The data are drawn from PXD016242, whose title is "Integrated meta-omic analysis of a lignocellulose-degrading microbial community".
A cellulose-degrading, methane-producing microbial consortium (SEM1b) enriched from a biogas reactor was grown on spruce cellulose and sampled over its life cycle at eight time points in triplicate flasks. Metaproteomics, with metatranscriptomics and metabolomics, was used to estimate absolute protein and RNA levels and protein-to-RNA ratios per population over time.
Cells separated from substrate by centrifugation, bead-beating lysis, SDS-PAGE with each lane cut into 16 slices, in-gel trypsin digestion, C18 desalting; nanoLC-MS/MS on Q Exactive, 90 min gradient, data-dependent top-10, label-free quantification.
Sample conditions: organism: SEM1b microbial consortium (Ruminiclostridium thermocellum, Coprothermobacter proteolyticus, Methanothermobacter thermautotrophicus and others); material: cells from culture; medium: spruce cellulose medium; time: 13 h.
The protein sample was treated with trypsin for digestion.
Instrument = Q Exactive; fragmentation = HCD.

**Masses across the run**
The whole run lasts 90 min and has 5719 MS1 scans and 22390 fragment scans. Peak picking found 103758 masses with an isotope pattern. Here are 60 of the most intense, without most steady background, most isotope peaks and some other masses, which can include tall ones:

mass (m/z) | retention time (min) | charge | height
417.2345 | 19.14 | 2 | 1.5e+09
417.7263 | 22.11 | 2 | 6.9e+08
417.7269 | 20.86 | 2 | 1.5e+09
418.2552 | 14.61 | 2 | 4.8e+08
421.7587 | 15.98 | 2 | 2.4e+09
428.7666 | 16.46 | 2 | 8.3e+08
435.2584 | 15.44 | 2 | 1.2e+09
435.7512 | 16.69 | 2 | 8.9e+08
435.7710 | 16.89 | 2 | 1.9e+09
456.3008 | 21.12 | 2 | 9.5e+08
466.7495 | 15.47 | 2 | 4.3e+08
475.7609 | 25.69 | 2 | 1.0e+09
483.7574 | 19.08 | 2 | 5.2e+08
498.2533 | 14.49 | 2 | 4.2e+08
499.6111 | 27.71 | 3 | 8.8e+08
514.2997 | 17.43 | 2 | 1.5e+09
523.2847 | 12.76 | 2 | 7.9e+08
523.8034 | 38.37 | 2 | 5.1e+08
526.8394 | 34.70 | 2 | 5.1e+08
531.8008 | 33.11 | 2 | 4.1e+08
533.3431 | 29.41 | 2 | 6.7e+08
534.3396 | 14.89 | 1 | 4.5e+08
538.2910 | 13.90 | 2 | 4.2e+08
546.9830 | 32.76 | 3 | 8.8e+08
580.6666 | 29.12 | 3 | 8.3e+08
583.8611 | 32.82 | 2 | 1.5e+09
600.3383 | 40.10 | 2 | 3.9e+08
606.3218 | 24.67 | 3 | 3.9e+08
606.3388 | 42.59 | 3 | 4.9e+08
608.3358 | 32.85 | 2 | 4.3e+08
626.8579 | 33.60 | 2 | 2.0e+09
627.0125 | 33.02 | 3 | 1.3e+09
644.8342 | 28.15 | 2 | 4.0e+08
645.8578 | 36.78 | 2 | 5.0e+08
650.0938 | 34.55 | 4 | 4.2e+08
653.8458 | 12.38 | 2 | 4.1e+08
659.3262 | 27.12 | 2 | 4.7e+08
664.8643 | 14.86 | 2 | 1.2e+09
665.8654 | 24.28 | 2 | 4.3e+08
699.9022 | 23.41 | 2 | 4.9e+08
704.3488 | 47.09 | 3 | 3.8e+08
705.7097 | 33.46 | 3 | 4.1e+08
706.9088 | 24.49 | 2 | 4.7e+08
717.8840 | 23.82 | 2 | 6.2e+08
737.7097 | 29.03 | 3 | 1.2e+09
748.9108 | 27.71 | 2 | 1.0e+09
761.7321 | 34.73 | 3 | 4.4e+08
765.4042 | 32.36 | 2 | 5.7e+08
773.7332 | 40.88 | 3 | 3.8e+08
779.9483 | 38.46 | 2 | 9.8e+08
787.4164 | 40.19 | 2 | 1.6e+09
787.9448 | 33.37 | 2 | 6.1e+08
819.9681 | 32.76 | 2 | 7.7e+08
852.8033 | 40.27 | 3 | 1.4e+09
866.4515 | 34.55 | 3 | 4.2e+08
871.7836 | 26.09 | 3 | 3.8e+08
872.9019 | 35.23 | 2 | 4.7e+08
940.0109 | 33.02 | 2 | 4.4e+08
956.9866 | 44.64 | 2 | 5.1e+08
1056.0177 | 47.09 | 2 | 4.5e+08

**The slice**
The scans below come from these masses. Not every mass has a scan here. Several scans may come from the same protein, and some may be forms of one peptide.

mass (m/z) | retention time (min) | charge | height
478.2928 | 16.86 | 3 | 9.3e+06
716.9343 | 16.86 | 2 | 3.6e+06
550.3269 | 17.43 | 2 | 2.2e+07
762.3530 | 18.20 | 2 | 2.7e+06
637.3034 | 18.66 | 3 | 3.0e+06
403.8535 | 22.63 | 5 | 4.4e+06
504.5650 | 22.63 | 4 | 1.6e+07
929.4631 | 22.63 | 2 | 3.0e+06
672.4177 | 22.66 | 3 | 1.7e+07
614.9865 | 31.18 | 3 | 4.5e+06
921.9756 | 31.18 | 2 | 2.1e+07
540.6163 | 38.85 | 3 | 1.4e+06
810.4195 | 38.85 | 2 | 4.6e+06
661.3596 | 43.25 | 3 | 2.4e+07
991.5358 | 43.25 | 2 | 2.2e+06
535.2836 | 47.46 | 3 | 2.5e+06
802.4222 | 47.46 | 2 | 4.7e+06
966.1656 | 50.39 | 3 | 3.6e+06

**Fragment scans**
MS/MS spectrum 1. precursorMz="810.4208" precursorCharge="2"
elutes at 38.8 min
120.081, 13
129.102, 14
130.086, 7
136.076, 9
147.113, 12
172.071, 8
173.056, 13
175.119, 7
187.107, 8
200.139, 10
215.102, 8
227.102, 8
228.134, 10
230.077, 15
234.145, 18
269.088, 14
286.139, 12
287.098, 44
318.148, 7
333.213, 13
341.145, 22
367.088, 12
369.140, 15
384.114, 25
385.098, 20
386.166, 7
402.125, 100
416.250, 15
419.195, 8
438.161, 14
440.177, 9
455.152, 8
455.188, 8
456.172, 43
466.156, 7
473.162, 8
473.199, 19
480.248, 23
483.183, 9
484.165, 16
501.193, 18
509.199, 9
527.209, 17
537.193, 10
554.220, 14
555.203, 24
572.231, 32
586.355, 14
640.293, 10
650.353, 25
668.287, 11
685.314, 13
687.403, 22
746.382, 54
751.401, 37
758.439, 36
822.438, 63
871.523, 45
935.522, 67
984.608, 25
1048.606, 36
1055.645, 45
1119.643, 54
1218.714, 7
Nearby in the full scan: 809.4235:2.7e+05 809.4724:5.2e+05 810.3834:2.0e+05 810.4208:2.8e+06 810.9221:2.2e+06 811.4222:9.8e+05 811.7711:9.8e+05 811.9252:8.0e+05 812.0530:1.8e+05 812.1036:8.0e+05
ID: DGNDVAIIATGLM(+15.99)VSK (0.99)
Source protein: Transketolase central region (Cthe_2705, A3DIX5, Acetivibrio thermocellus)
Peaks accounted for:
y1: 147.113
y2: 234.145
y3: 333.213
y4: 480.248
y6: 650.353
y7: 751.401
y8: 822.438
y9: 935.522
y10: 1048.606
y11: 1119.643
y12: 1218.714
b2: 173.056
b3: 287.098
b4: 402.125
b5: 501.193
b6: 572.231
b7: 685.314
y1-H2O: 129.102
y1-NH3: 130.086
y4-CH4SO: 416.250
y6-CH4SO: 586.355
y7-CH4SO: 687.403
y8-CH4SO: 758.439
y9-CH4SO: 871.523
y10-CH4SO: 984.608
y11-CH4SO: 1055.645
b3-H2O: 269.088
b4-H2O: 384.114
b4-NH3: 385.098
b5-H2O: 483.183
b5-NH3: 484.165
b6-H2O: 554.220
b6-NH3: 555.203
b7-NH3: 668.287
a5: 473.199
internal GN: 172.071
internal VS: 187.107
internal DV: 215.102
internal ND: 230.077
internal DVA: 286.139
internal GLM(+15.99): 318.148
internal GNDV: 386.166
internal TGLM(+15.99): 419.195

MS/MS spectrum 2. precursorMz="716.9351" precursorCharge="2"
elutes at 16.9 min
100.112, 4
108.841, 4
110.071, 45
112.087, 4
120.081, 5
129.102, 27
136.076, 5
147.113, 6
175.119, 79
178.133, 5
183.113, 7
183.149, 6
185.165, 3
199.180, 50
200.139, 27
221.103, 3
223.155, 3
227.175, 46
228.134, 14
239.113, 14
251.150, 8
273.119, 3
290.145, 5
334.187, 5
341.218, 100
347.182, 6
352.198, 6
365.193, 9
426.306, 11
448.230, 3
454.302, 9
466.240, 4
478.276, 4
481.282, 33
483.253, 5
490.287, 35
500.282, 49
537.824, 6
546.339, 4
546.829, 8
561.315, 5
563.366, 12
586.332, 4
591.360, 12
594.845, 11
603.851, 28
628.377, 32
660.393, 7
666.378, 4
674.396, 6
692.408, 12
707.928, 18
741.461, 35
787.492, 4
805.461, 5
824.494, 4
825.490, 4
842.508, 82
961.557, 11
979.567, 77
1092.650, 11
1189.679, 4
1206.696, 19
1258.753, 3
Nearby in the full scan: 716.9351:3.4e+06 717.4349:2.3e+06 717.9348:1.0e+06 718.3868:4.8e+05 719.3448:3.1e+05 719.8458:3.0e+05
ID: LINIHTIKPIDR (0.99)
Source protein: Transketolase central region (Cthe_2705, A3DIX5, Acetivibrio thermocellus)
Peaks accounted for:
y1: 175.119
y2: 290.145
y4: 500.282
y5: 628.377
y6: 741.461
y7: 842.508
y8: 979.567
y8²⁺: 490.287
y9: 1092.650
y9²⁺: 546.829
y10: 1206.696
y10²⁺: 603.851
y11²⁺: 660.393
b2: 227.175
b3: 341.218
b4: 454.302
b5: 591.360
b6: 692.408
b11: 1258.753
y2-NH3: 273.119
y4-NH3: 483.253
y7-H2O: 824.494
y8-H2O: 961.557
y8-H2O²⁺: 481.282
y9-H2O²⁺: 537.824
y10-H2O²⁺: 594.845
b6-H2O: 674.396
a2: 199.180
a4: 426.306
a5: 563.366
parent-H2O²⁺: 707.928
internal IN-CO: 200.139
internal HT-H2O: 221.103
internal IH-CO: 223.155
internal IN: 228.134
internal HT: 239.113
internal IH: 251.150
internal IHT-H2O: 334.187
internal IHT: 352.198
internal NIH: 365.193
internal NIHT: 466.240
internal INIH: 478.276
H immonium: 110.071
R-NH3 immonium: 112.087
y7-H2O M+1: 825.490

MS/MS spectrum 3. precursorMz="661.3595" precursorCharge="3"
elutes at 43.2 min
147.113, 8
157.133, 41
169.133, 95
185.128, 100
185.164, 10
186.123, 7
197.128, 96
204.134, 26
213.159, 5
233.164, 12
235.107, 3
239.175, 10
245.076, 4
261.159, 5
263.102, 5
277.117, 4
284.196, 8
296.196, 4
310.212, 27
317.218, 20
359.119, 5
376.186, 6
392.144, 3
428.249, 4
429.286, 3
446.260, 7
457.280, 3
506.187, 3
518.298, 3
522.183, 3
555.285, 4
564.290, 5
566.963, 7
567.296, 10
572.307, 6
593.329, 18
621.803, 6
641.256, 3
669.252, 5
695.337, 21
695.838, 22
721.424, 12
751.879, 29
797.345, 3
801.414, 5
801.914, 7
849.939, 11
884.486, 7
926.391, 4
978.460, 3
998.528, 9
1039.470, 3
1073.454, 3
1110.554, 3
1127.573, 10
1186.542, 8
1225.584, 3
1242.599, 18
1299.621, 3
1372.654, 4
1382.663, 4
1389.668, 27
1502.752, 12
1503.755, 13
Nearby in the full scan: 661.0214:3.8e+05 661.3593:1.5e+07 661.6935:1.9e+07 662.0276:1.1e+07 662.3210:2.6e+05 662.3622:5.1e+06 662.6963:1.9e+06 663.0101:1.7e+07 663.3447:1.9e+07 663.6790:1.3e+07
ID: LAVPVIFDENYKFELGK (0.99)
Source protein: Transketolase central region (Cthe_2705, A3DIX5, Acetivibrio thermocellus)
Peaks accounted for:
y1: 147.113
y2: 204.134
y3: 317.218
y4: 446.260
y5: 593.329
y6: 721.424
y7: 884.486
y8: 998.528
y9: 1127.573
y9²⁺: 564.290
y10: 1242.599
y10²⁺: 621.803
y11: 1389.668
y11²⁺: 695.337
y12: 1502.752
y12²⁺: 751.879
y13²⁺: 801.414
y14²⁺: 849.939
y14³⁺: 566.963
b2: 185.128
b3: 284.196
y2-H2O: 186.123
y4-H2O: 428.249
y9-NH3: 1110.554
y9-H2O²⁺: 555.285
a2: 157.133
internal VP-CO: 169.133
internal VI-CO: 185.164
internal VP: 197.128
internal VI: 213.159
internal IF-CO: 233.164
internal FD-CO: 235.107
internal DE: 245.076
internal IF: 261.159
internal FD: 263.102
internal FE: 277.117
internal VPV: 296.196
internal PVI: 310.212
internal DEN: 359.119
internal IFD: 376.186
internal FDE: 392.144
internal PVIF: 457.280
internal FDEN: 506.187
internal KFEL: 518.298
internal DENY: 522.183
internal PVIFD: 572.307
y14³⁺ M+1: 567.296
y11²⁺ M+1: 695.838
y13²⁺ M+1: 801.914
y12 M+1: 1503.755

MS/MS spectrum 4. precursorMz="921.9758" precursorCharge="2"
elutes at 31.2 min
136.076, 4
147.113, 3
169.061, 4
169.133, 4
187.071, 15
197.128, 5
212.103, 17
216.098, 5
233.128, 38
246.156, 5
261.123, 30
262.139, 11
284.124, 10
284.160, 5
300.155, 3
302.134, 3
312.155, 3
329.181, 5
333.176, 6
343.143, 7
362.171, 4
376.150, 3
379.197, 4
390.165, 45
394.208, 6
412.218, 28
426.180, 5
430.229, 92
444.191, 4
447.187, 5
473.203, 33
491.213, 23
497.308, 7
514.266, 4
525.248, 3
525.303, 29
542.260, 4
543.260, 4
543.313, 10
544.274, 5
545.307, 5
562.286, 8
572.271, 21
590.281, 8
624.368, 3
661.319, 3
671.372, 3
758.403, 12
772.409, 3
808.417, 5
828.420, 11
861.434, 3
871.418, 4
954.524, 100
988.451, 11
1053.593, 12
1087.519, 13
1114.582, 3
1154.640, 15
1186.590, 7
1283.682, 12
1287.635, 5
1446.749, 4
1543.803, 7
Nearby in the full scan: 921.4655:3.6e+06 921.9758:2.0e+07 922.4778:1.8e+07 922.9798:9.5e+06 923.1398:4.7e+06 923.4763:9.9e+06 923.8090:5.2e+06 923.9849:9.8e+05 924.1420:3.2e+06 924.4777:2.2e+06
ID: VIPNMTVVC(+57.02)PADAVEAR isolated at M+1 (0.80)
Source protein: Transketolase central region (Cthe_2705, A3DIX5, Acetivibrio thermocellus), if the peptide is right
Peaks accounted for:
y2: 246.156
y5: 545.307
y8: 828.420
y9: 988.451
y10: 1087.519
y11: 1186.590
y12: 1287.635

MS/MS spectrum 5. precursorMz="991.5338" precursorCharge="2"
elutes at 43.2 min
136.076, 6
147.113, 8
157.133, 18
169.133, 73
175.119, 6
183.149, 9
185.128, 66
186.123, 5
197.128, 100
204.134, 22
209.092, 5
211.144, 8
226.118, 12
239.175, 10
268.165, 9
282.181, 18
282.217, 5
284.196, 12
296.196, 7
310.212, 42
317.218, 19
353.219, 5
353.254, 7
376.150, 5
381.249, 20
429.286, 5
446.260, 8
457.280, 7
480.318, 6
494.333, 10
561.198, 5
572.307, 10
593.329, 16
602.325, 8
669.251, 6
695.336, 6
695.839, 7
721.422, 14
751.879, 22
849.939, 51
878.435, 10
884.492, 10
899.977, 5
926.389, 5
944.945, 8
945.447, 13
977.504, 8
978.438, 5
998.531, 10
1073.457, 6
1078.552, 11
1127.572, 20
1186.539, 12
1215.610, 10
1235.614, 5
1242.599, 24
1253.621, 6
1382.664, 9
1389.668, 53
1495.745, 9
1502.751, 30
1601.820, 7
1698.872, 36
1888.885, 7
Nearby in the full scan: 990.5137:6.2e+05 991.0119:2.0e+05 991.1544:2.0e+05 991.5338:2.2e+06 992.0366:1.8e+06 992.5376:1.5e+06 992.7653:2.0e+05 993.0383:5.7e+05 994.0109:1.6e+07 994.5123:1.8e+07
The same neutral mass as scan 3, at another charge and at about the same time. Recurring here: scan 3's y8, y9, y10, y11, y11²⁺, y12, y12²⁺ and y14²⁺.
ID: LAVPVIFDENYKFELGK (0.99)
Source protein: Transketolase central region (Cthe_2705, A3DIX5, Acetivibrio thermocellus)
Peaks accounted for:
y1: 147.113
y2: 204.134
y3: 317.218
y4: 446.260
y5: 593.329
y6: 721.422
y7: 884.492
y8: 998.531
y9: 1127.572
y10: 1242.599
y11: 1389.668
y11²⁺: 695.336
y12: 1502.751
y12²⁺: 751.879
y13: 1601.820
y14: 1698.872
y14²⁺: 849.939
b2: 185.128
b3: 284.196
b4: 381.249
b5: 480.318
y2-H2O: 186.123
a2: 157.133
a4: 353.254
internal VP-CO: 169.133
internal VP: 197.128
internal AVP: 268.165
internal VPV: 296.196
internal PVI: 310.212
internal PVIF: 457.280
internal PVIFD: 572.307
Y immonium: 136.076
y11²⁺ M+1: 695.839

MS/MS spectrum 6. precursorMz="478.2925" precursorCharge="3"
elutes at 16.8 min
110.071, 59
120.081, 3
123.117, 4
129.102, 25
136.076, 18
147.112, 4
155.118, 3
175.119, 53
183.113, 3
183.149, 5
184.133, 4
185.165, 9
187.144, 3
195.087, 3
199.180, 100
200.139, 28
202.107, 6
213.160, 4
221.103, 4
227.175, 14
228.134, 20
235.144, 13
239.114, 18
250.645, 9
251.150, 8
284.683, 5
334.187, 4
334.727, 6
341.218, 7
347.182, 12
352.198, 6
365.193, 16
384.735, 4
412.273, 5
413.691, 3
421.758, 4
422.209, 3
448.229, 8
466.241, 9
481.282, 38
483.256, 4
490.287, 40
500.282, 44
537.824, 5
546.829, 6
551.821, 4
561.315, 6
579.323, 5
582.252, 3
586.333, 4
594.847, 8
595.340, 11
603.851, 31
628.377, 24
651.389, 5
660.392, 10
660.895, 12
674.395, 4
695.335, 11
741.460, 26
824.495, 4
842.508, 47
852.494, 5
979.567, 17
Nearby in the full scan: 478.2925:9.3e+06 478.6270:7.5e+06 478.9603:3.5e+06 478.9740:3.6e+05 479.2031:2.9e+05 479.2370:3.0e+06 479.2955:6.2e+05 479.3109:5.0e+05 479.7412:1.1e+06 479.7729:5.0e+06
The same neutral mass as scan 2, at another charge and at about the same time. Shared peaks include scan 2's y5, y6, y7, y8, y8²⁺, y9²⁺, y10²⁺ and y11²⁺.
ID: LINIHTIKPIDR (0.99)
Source protein: Transketolase central region (Cthe_2705, A3DIX5, Acetivibrio thermocellus)
Peaks accounted for:
y1: 175.119
y4: 500.282
y4²⁺: 250.645
y5: 628.377
y6: 741.460
y7: 842.508
y7²⁺: 421.758
y8: 979.567
y8²⁺: 490.287
y9²⁺: 546.829
y10²⁺: 603.851
y11²⁺: 660.392
b2: 227.175
b3: 341.218
y4-NH3: 483.256
y7-H2O: 824.495
y8-H2O²⁺: 481.282
y9-H2O²⁺: 537.824
y10-H2O²⁺: 594.847
y10-NH3²⁺: 595.340
y11-H2O²⁺: 651.389
b6-H2O: 674.395
a2: 199.180
internal IN-CO: 200.139
internal HT-H2O: 221.103
internal IN: 228.134
internal HT: 239.114
internal IH: 251.150
internal IHT-H2O: 334.187
internal IHT: 352.198
internal NIH: 365.193
internal NIHT: 466.241
H immonium: 110.071
y11²⁺ M+1: 660.895

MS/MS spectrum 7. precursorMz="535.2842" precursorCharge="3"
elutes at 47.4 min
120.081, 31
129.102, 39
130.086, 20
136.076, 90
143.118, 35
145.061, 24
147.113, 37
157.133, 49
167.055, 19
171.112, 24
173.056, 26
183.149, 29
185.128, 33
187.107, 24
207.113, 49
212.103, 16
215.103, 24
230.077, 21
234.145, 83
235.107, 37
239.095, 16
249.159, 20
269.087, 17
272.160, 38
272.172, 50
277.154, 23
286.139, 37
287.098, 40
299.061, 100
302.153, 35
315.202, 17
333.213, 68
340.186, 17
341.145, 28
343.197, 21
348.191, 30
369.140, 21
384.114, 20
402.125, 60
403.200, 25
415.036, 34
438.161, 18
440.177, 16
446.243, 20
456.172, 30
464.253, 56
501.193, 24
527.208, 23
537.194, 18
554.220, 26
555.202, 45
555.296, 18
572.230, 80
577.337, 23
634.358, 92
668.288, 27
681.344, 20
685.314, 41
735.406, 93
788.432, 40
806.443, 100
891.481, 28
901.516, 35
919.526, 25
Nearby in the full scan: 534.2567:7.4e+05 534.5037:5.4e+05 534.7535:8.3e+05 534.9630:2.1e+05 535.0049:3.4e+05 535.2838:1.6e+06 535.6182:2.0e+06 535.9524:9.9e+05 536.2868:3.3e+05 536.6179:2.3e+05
Against scan 1, the neutral mass is about 16.00 Da lighter. Shared peaks include scan 1's b3, b4, b5, b6, b7, y1, y2 and y3. Moved by the same mass: scan 1's y4 to 464.253, y6 to 634.358, y7 to 735.406, y8 to 806.443, y9 to 919.526.
ID: DGNDVAIIATGLMVSK (0.99)
Source protein: Transketolase central region (Cthe_2705, A3DIX5, Acetivibrio thermocellus)
Peaks accounted for:
y1: 147.113
y2: 234.145
y3: 333.213
y4: 464.253
y5: 577.337
y6: 634.358
y7: 735.406
y8: 806.443
y9: 919.526
b2: 173.056
b3: 287.098
b4: 402.125
b5: 501.193
b6: 572.230
b7: 685.314
y1-H2O: 129.102
y1-NH3: 130.086
y3-H2O: 315.202
y4-H2O: 446.243
y8-H2O: 788.432
y9-H2O: 901.516
b3-H2O: 269.087
b4-H2O: 384.114
b6-H2O: 554.220
b6-NH3: 555.202
b7-NH3: 668.288
a2: 145.061
internal VA-CO: 143.118
internal AI-CO: 157.133
internal VA: 171.112
internal AI: 185.128
internal VS: 187.107
internal DV: 215.103
internal ND: 230.077
internal TGL: 272.160
internal DVA: 286.139
internal GLM: 302.153
internal IATG: 343.197
internal TGLM: 403.200

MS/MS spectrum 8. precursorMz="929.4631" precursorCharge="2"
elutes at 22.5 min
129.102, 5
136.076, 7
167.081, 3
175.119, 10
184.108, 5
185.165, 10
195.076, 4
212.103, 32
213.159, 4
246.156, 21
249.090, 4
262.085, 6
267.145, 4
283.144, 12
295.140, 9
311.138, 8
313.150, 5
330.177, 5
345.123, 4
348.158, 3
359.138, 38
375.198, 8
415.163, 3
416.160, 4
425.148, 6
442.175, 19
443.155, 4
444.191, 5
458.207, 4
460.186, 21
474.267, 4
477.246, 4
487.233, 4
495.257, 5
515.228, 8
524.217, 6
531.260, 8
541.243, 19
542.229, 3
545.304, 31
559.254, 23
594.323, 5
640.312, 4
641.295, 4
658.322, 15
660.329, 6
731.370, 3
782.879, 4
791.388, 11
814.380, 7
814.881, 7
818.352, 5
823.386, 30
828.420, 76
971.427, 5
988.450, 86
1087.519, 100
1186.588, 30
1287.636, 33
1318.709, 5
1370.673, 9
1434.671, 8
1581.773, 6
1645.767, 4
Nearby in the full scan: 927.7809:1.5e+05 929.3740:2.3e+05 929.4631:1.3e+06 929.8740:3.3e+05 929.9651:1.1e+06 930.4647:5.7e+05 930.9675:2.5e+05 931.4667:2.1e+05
ID: VIPNM(+15.99)TVVC(+57.02)PADAVEAR (0.99)
Source protein: Transketolase central region (Cthe_2705, A3DIX5, Acetivibrio thermocellus)
Peaks accounted for:
y1: 175.119
y2: 246.156
y3: 375.198
y4: 474.267
y5: 545.304
y6: 660.329
y7: 731.370
y8: 828.420
y9: 988.450
y10: 1087.519
y11: 1186.588
y12: 1287.636
y13: 1434.671
y15: 1645.767
y15²⁺: 823.386
b2: 213.159
y9-NH3: 971.427
y13-CH4SO: 1370.673
y15-CH4SO: 1581.773
y15-CH4SO²⁺: 791.388
y15-H2O²⁺: 814.380
y15-NH3²⁺: 814.881
a2: 185.165
internal PN-CO: 184.108
internal PN: 212.103
internal M(+15.99)T: 249.090
internal NM(+15.99): 262.085
internal M(+15.99)TV: 348.158
internal PNM(+15.99): 359.138
internal PNM(+15.99)T: 460.186
internal PNM(+15.99)TV: 559.254
internal PNM(+15.99)TVV: 658.322

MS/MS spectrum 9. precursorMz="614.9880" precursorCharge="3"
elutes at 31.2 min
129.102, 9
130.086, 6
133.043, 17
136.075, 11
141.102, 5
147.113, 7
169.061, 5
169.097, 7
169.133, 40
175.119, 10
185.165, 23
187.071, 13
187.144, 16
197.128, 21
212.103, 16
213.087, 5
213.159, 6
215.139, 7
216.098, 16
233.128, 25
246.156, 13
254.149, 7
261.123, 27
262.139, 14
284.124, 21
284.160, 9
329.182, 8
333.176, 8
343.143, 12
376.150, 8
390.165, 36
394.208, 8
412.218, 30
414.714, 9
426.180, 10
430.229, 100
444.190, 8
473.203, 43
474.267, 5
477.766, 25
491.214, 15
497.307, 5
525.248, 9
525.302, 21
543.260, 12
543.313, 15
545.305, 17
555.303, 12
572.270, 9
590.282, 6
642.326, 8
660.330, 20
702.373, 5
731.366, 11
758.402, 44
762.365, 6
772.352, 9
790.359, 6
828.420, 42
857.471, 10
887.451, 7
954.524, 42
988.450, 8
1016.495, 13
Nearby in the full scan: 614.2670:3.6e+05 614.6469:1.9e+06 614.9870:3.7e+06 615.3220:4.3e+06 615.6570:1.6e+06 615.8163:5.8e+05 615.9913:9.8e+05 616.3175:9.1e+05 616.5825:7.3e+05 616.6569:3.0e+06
ID: VIPNMTVVC(+57.02)PADAVEAR isolated at M+1 (0.90)
Source protein: Transketolase central region (Cthe_2705, A3DIX5, Acetivibrio thermocellus)
Peaks accounted for:
y1: 175.119
y2: 246.156
y4: 474.267
y5: 545.305
y6: 660.330
y7: 731.366
y8: 828.420
y8²⁺: 414.714
y9: 988.450
b2: 213.159
y6-H2O: 642.326
a2: 185.165
C(cam) immonium: 133.043

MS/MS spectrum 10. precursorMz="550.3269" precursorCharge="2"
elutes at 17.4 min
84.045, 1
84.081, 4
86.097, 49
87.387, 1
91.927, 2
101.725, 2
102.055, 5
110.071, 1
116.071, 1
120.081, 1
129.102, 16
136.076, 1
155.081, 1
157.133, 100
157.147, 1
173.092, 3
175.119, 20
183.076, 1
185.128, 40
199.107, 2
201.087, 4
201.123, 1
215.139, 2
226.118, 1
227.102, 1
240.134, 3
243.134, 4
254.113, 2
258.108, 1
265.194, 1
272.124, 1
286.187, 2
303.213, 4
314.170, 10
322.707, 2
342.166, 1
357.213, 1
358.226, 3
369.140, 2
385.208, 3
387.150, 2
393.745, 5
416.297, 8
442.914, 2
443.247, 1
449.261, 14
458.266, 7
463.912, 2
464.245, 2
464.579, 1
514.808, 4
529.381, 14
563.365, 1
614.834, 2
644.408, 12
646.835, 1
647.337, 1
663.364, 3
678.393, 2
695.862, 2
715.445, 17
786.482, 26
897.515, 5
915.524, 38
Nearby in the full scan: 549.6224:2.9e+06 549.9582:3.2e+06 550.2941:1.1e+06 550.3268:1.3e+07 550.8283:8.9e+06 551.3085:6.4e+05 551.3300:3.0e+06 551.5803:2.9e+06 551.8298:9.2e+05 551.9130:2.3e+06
ID: AIEAADILKR (0.99)
Source protein: Transketolase central region (Cthe_2705, A3DIX5, Acetivibrio thermocellus)
Peaks accounted for:
y1: 175.119
y2: 303.213
y3: 416.297
y4: 529.381
y5: 644.408
y5²⁺: 322.707
y6: 715.445
y6²⁺: 358.226
y7: 786.482
y7²⁺: 393.745
y8: 915.524
y8²⁺: 458.266
y9²⁺: 514.808
b2: 185.128
b3: 314.170
b4: 385.208
y2-NH3: 286.187
y8-H2O: 897.515
y8-H2O²⁺: 449.261
a2: 157.133
a4: 357.213
internal EA-CO: 173.092
internal EA-H2O: 183.076
internal EA: 201.087
internal IE-CO: 215.139
internal IE: 243.134
internal EAA-H2O: 254.113
internal AAD: 258.108
internal EAA: 272.124
internal EAAD: 387.150
E-H2O immonium: 84.045
K-NH3 immonium: 84.081
L/I immonium: 86.097
E immonium: 102.055

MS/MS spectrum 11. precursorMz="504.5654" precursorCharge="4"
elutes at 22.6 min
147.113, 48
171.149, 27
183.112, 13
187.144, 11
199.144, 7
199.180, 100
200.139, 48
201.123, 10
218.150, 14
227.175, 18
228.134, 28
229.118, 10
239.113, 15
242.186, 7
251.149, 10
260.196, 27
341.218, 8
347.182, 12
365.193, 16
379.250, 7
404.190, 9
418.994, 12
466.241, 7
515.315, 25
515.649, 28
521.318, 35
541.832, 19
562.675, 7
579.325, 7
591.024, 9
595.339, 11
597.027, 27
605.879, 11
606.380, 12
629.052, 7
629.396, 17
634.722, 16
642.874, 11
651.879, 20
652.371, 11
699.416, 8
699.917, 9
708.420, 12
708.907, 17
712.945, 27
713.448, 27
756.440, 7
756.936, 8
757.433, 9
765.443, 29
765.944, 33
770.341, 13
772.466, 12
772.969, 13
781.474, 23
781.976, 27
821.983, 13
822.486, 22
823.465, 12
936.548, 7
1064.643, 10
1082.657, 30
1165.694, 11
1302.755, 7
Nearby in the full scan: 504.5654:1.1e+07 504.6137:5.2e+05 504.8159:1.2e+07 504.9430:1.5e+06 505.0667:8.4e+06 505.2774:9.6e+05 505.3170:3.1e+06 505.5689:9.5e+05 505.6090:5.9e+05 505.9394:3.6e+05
Compared with scan 6, this peptide measures about 582.38 Da heavier. Shared peaks include scan 6's b2 and b3. Moved by the same mass, divided by the ion's charge: scan 6's y4 to 1082.657 (y9 here), y4²⁺ to 541.832 (y9²⁺ here), y7²⁺ to 712.945 (y12²⁺ here), y8²⁺ to 781.474 (y13²⁺ here).
ID: LINIHTIKPIDRDIIIK (0.99)
Source protein: Transketolase central region (Cthe_2705, A3DIX5, Acetivibrio thermocellus)
Peaks accounted for:
y1: 147.113
y2: 260.196
y3²⁺: 187.144
y6²⁺: 379.250
y9: 1082.657
y9²⁺: 541.832
y10²⁺: 605.879
y12²⁺: 712.945
y13²⁺: 781.474
y13³⁺: 521.318
y15³⁺: 597.027
y16³⁺: 634.722
b2: 227.175
b3: 341.218
b13²⁺: 765.443
b14²⁺: 821.983
y2-H2O: 242.186
y9-H2O: 1064.643
y13-H2O²⁺: 772.466
y13-NH3²⁺: 772.969
b12-NH3²⁺: 699.416
b13-H2O²⁺: 756.440
b13-NH3²⁺: 756.936
a2: 199.180
internal IN-CO: 200.139
internal ID-CO: 201.123
internal IN: 228.134
internal ID: 229.118
internal HT: 239.113
internal IH: 251.149
internal NIH: 365.193
internal NIHT: 466.241
y10²⁺ M+1: 606.380
b12-NH3²⁺ M+1: 699.917
y12²⁺ M+1: 713.448
b13-NH3²⁺ M+1: 757.433
b13²⁺ M+1: 765.944
y13²⁺ M+1: 781.976
b14²⁺ M+1: 822.486

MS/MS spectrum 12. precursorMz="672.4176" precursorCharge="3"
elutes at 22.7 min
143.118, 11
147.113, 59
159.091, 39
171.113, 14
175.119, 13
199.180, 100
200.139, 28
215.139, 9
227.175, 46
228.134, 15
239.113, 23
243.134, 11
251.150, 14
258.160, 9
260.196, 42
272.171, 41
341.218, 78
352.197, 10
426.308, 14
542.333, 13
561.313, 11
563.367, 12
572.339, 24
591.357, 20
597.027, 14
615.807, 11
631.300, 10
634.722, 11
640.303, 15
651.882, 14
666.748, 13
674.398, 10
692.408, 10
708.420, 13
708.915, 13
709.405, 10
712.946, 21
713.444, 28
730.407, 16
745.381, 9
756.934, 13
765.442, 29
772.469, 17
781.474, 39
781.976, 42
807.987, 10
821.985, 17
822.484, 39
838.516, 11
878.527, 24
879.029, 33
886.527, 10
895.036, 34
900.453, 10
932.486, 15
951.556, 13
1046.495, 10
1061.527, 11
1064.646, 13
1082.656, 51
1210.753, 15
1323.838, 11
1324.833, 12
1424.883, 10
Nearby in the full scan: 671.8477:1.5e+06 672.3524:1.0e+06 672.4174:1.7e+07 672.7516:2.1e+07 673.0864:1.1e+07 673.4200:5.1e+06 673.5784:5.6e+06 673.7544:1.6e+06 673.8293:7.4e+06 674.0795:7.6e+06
The same neutral mass as scan 11, in a different charge state and at about the same time. Shared peaks include scan 11's b14²⁺, y1, y2, y9, y12²⁺, y13²⁺, y15³⁺ and y16³⁺.
ID: LINIHTIKPIDRDIIIK (0.99)
Source protein: Transketolase central region (Cthe_2705, A3DIX5, Acetivibrio thermocellus)
Peaks accounted for:
y1: 147.113
y2: 260.196
y9: 1082.656
y10: 1210.753
y11: 1323.838
y12: 1424.883
y12²⁺: 712.946
y13²⁺: 781.474
y15²⁺: 895.036
y15³⁺: 597.027
y16³⁺: 634.722
b2: 227.175
b3: 341.218
b5: 591.357
b6: 692.408
b13²⁺: 765.442
b14²⁺: 821.985
b15²⁺: 878.527
y9-H2O: 1064.646
y13-H2O²⁺: 772.469
y15-NH3²⁺: 886.527
b6-H2O: 674.398
b13-NH3²⁺: 756.934
a2: 199.180
a5: 563.367
internal IN-CO: 200.139
internal TI: 215.139
internal IN: 228.134
internal HT: 239.113
internal IH: 251.150
internal IHT: 352.197
y12²⁺ M+1: 713.444
y13²⁺ M+1: 781.976
b15²⁺ M+1: 879.029
y11 M+1: 1324.833

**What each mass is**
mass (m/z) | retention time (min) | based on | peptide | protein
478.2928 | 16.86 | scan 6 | LINIHTIKPIDR | Transketolase central region (A3DIX5)
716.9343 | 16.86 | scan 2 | LINIHTIKPIDR | Transketolase central region (A3DIX5)
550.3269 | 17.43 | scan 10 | AIEAADILKR | Transketolase central region (A3DIX5)
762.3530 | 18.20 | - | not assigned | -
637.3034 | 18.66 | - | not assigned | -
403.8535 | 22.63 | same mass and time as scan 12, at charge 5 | LINIHTIKPIDRDIIIK | Transketolase central region (A3DIX5)
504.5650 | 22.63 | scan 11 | LINIHTIKPIDRDIIIK | Transketolase central region (A3DIX5)
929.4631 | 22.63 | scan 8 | VIPNM(+15.99)TVVC(+57.02)PADAVEAR | Transketolase central region (A3DIX5)
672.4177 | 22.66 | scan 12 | LINIHTIKPIDRDIIIK | Transketolase central region (A3DIX5)
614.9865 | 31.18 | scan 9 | VIPNMTVVC(+57.02)PADAVEAR isolated at M+1 | Transketolase central region (A3DIX5)
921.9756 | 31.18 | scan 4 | VIPNMTVVC(+57.02)PADAVEAR isolated at M+1 (uncertain) | Transketolase central region (A3DIX5), if the peptide is right
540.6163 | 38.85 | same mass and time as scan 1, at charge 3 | DGNDVAIIATGLM(+15.99)VSK | Transketolase central region (A3DIX5)
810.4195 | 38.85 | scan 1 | DGNDVAIIATGLM(+15.99)VSK | Transketolase central region (A3DIX5)
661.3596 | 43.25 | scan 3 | LAVPVIFDENYKFELGK | Transketolase central region (A3DIX5)
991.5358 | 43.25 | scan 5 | LAVPVIFDENYKFELGK | Transketolase central region (A3DIX5)
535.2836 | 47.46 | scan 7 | DGNDVAIIATGLMVSK | Transketolase central region (A3DIX5)
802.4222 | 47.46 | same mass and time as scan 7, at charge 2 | DGNDVAIIATGLMVSK | Transketolase central region (A3DIX5)
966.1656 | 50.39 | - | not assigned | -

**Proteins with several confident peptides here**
- Scans 1, 2, 3, 5, 6, 7, 8, 9, 10, 11 and 12: 6 peptides of Transketolase central region (Cthe_2705, A3DIX5, Acetivibrio thermocellus). These scans cover residues 129-145, 165-181, 187-212 and 219-235 of its 311 residues. Scan 4 may belong here too.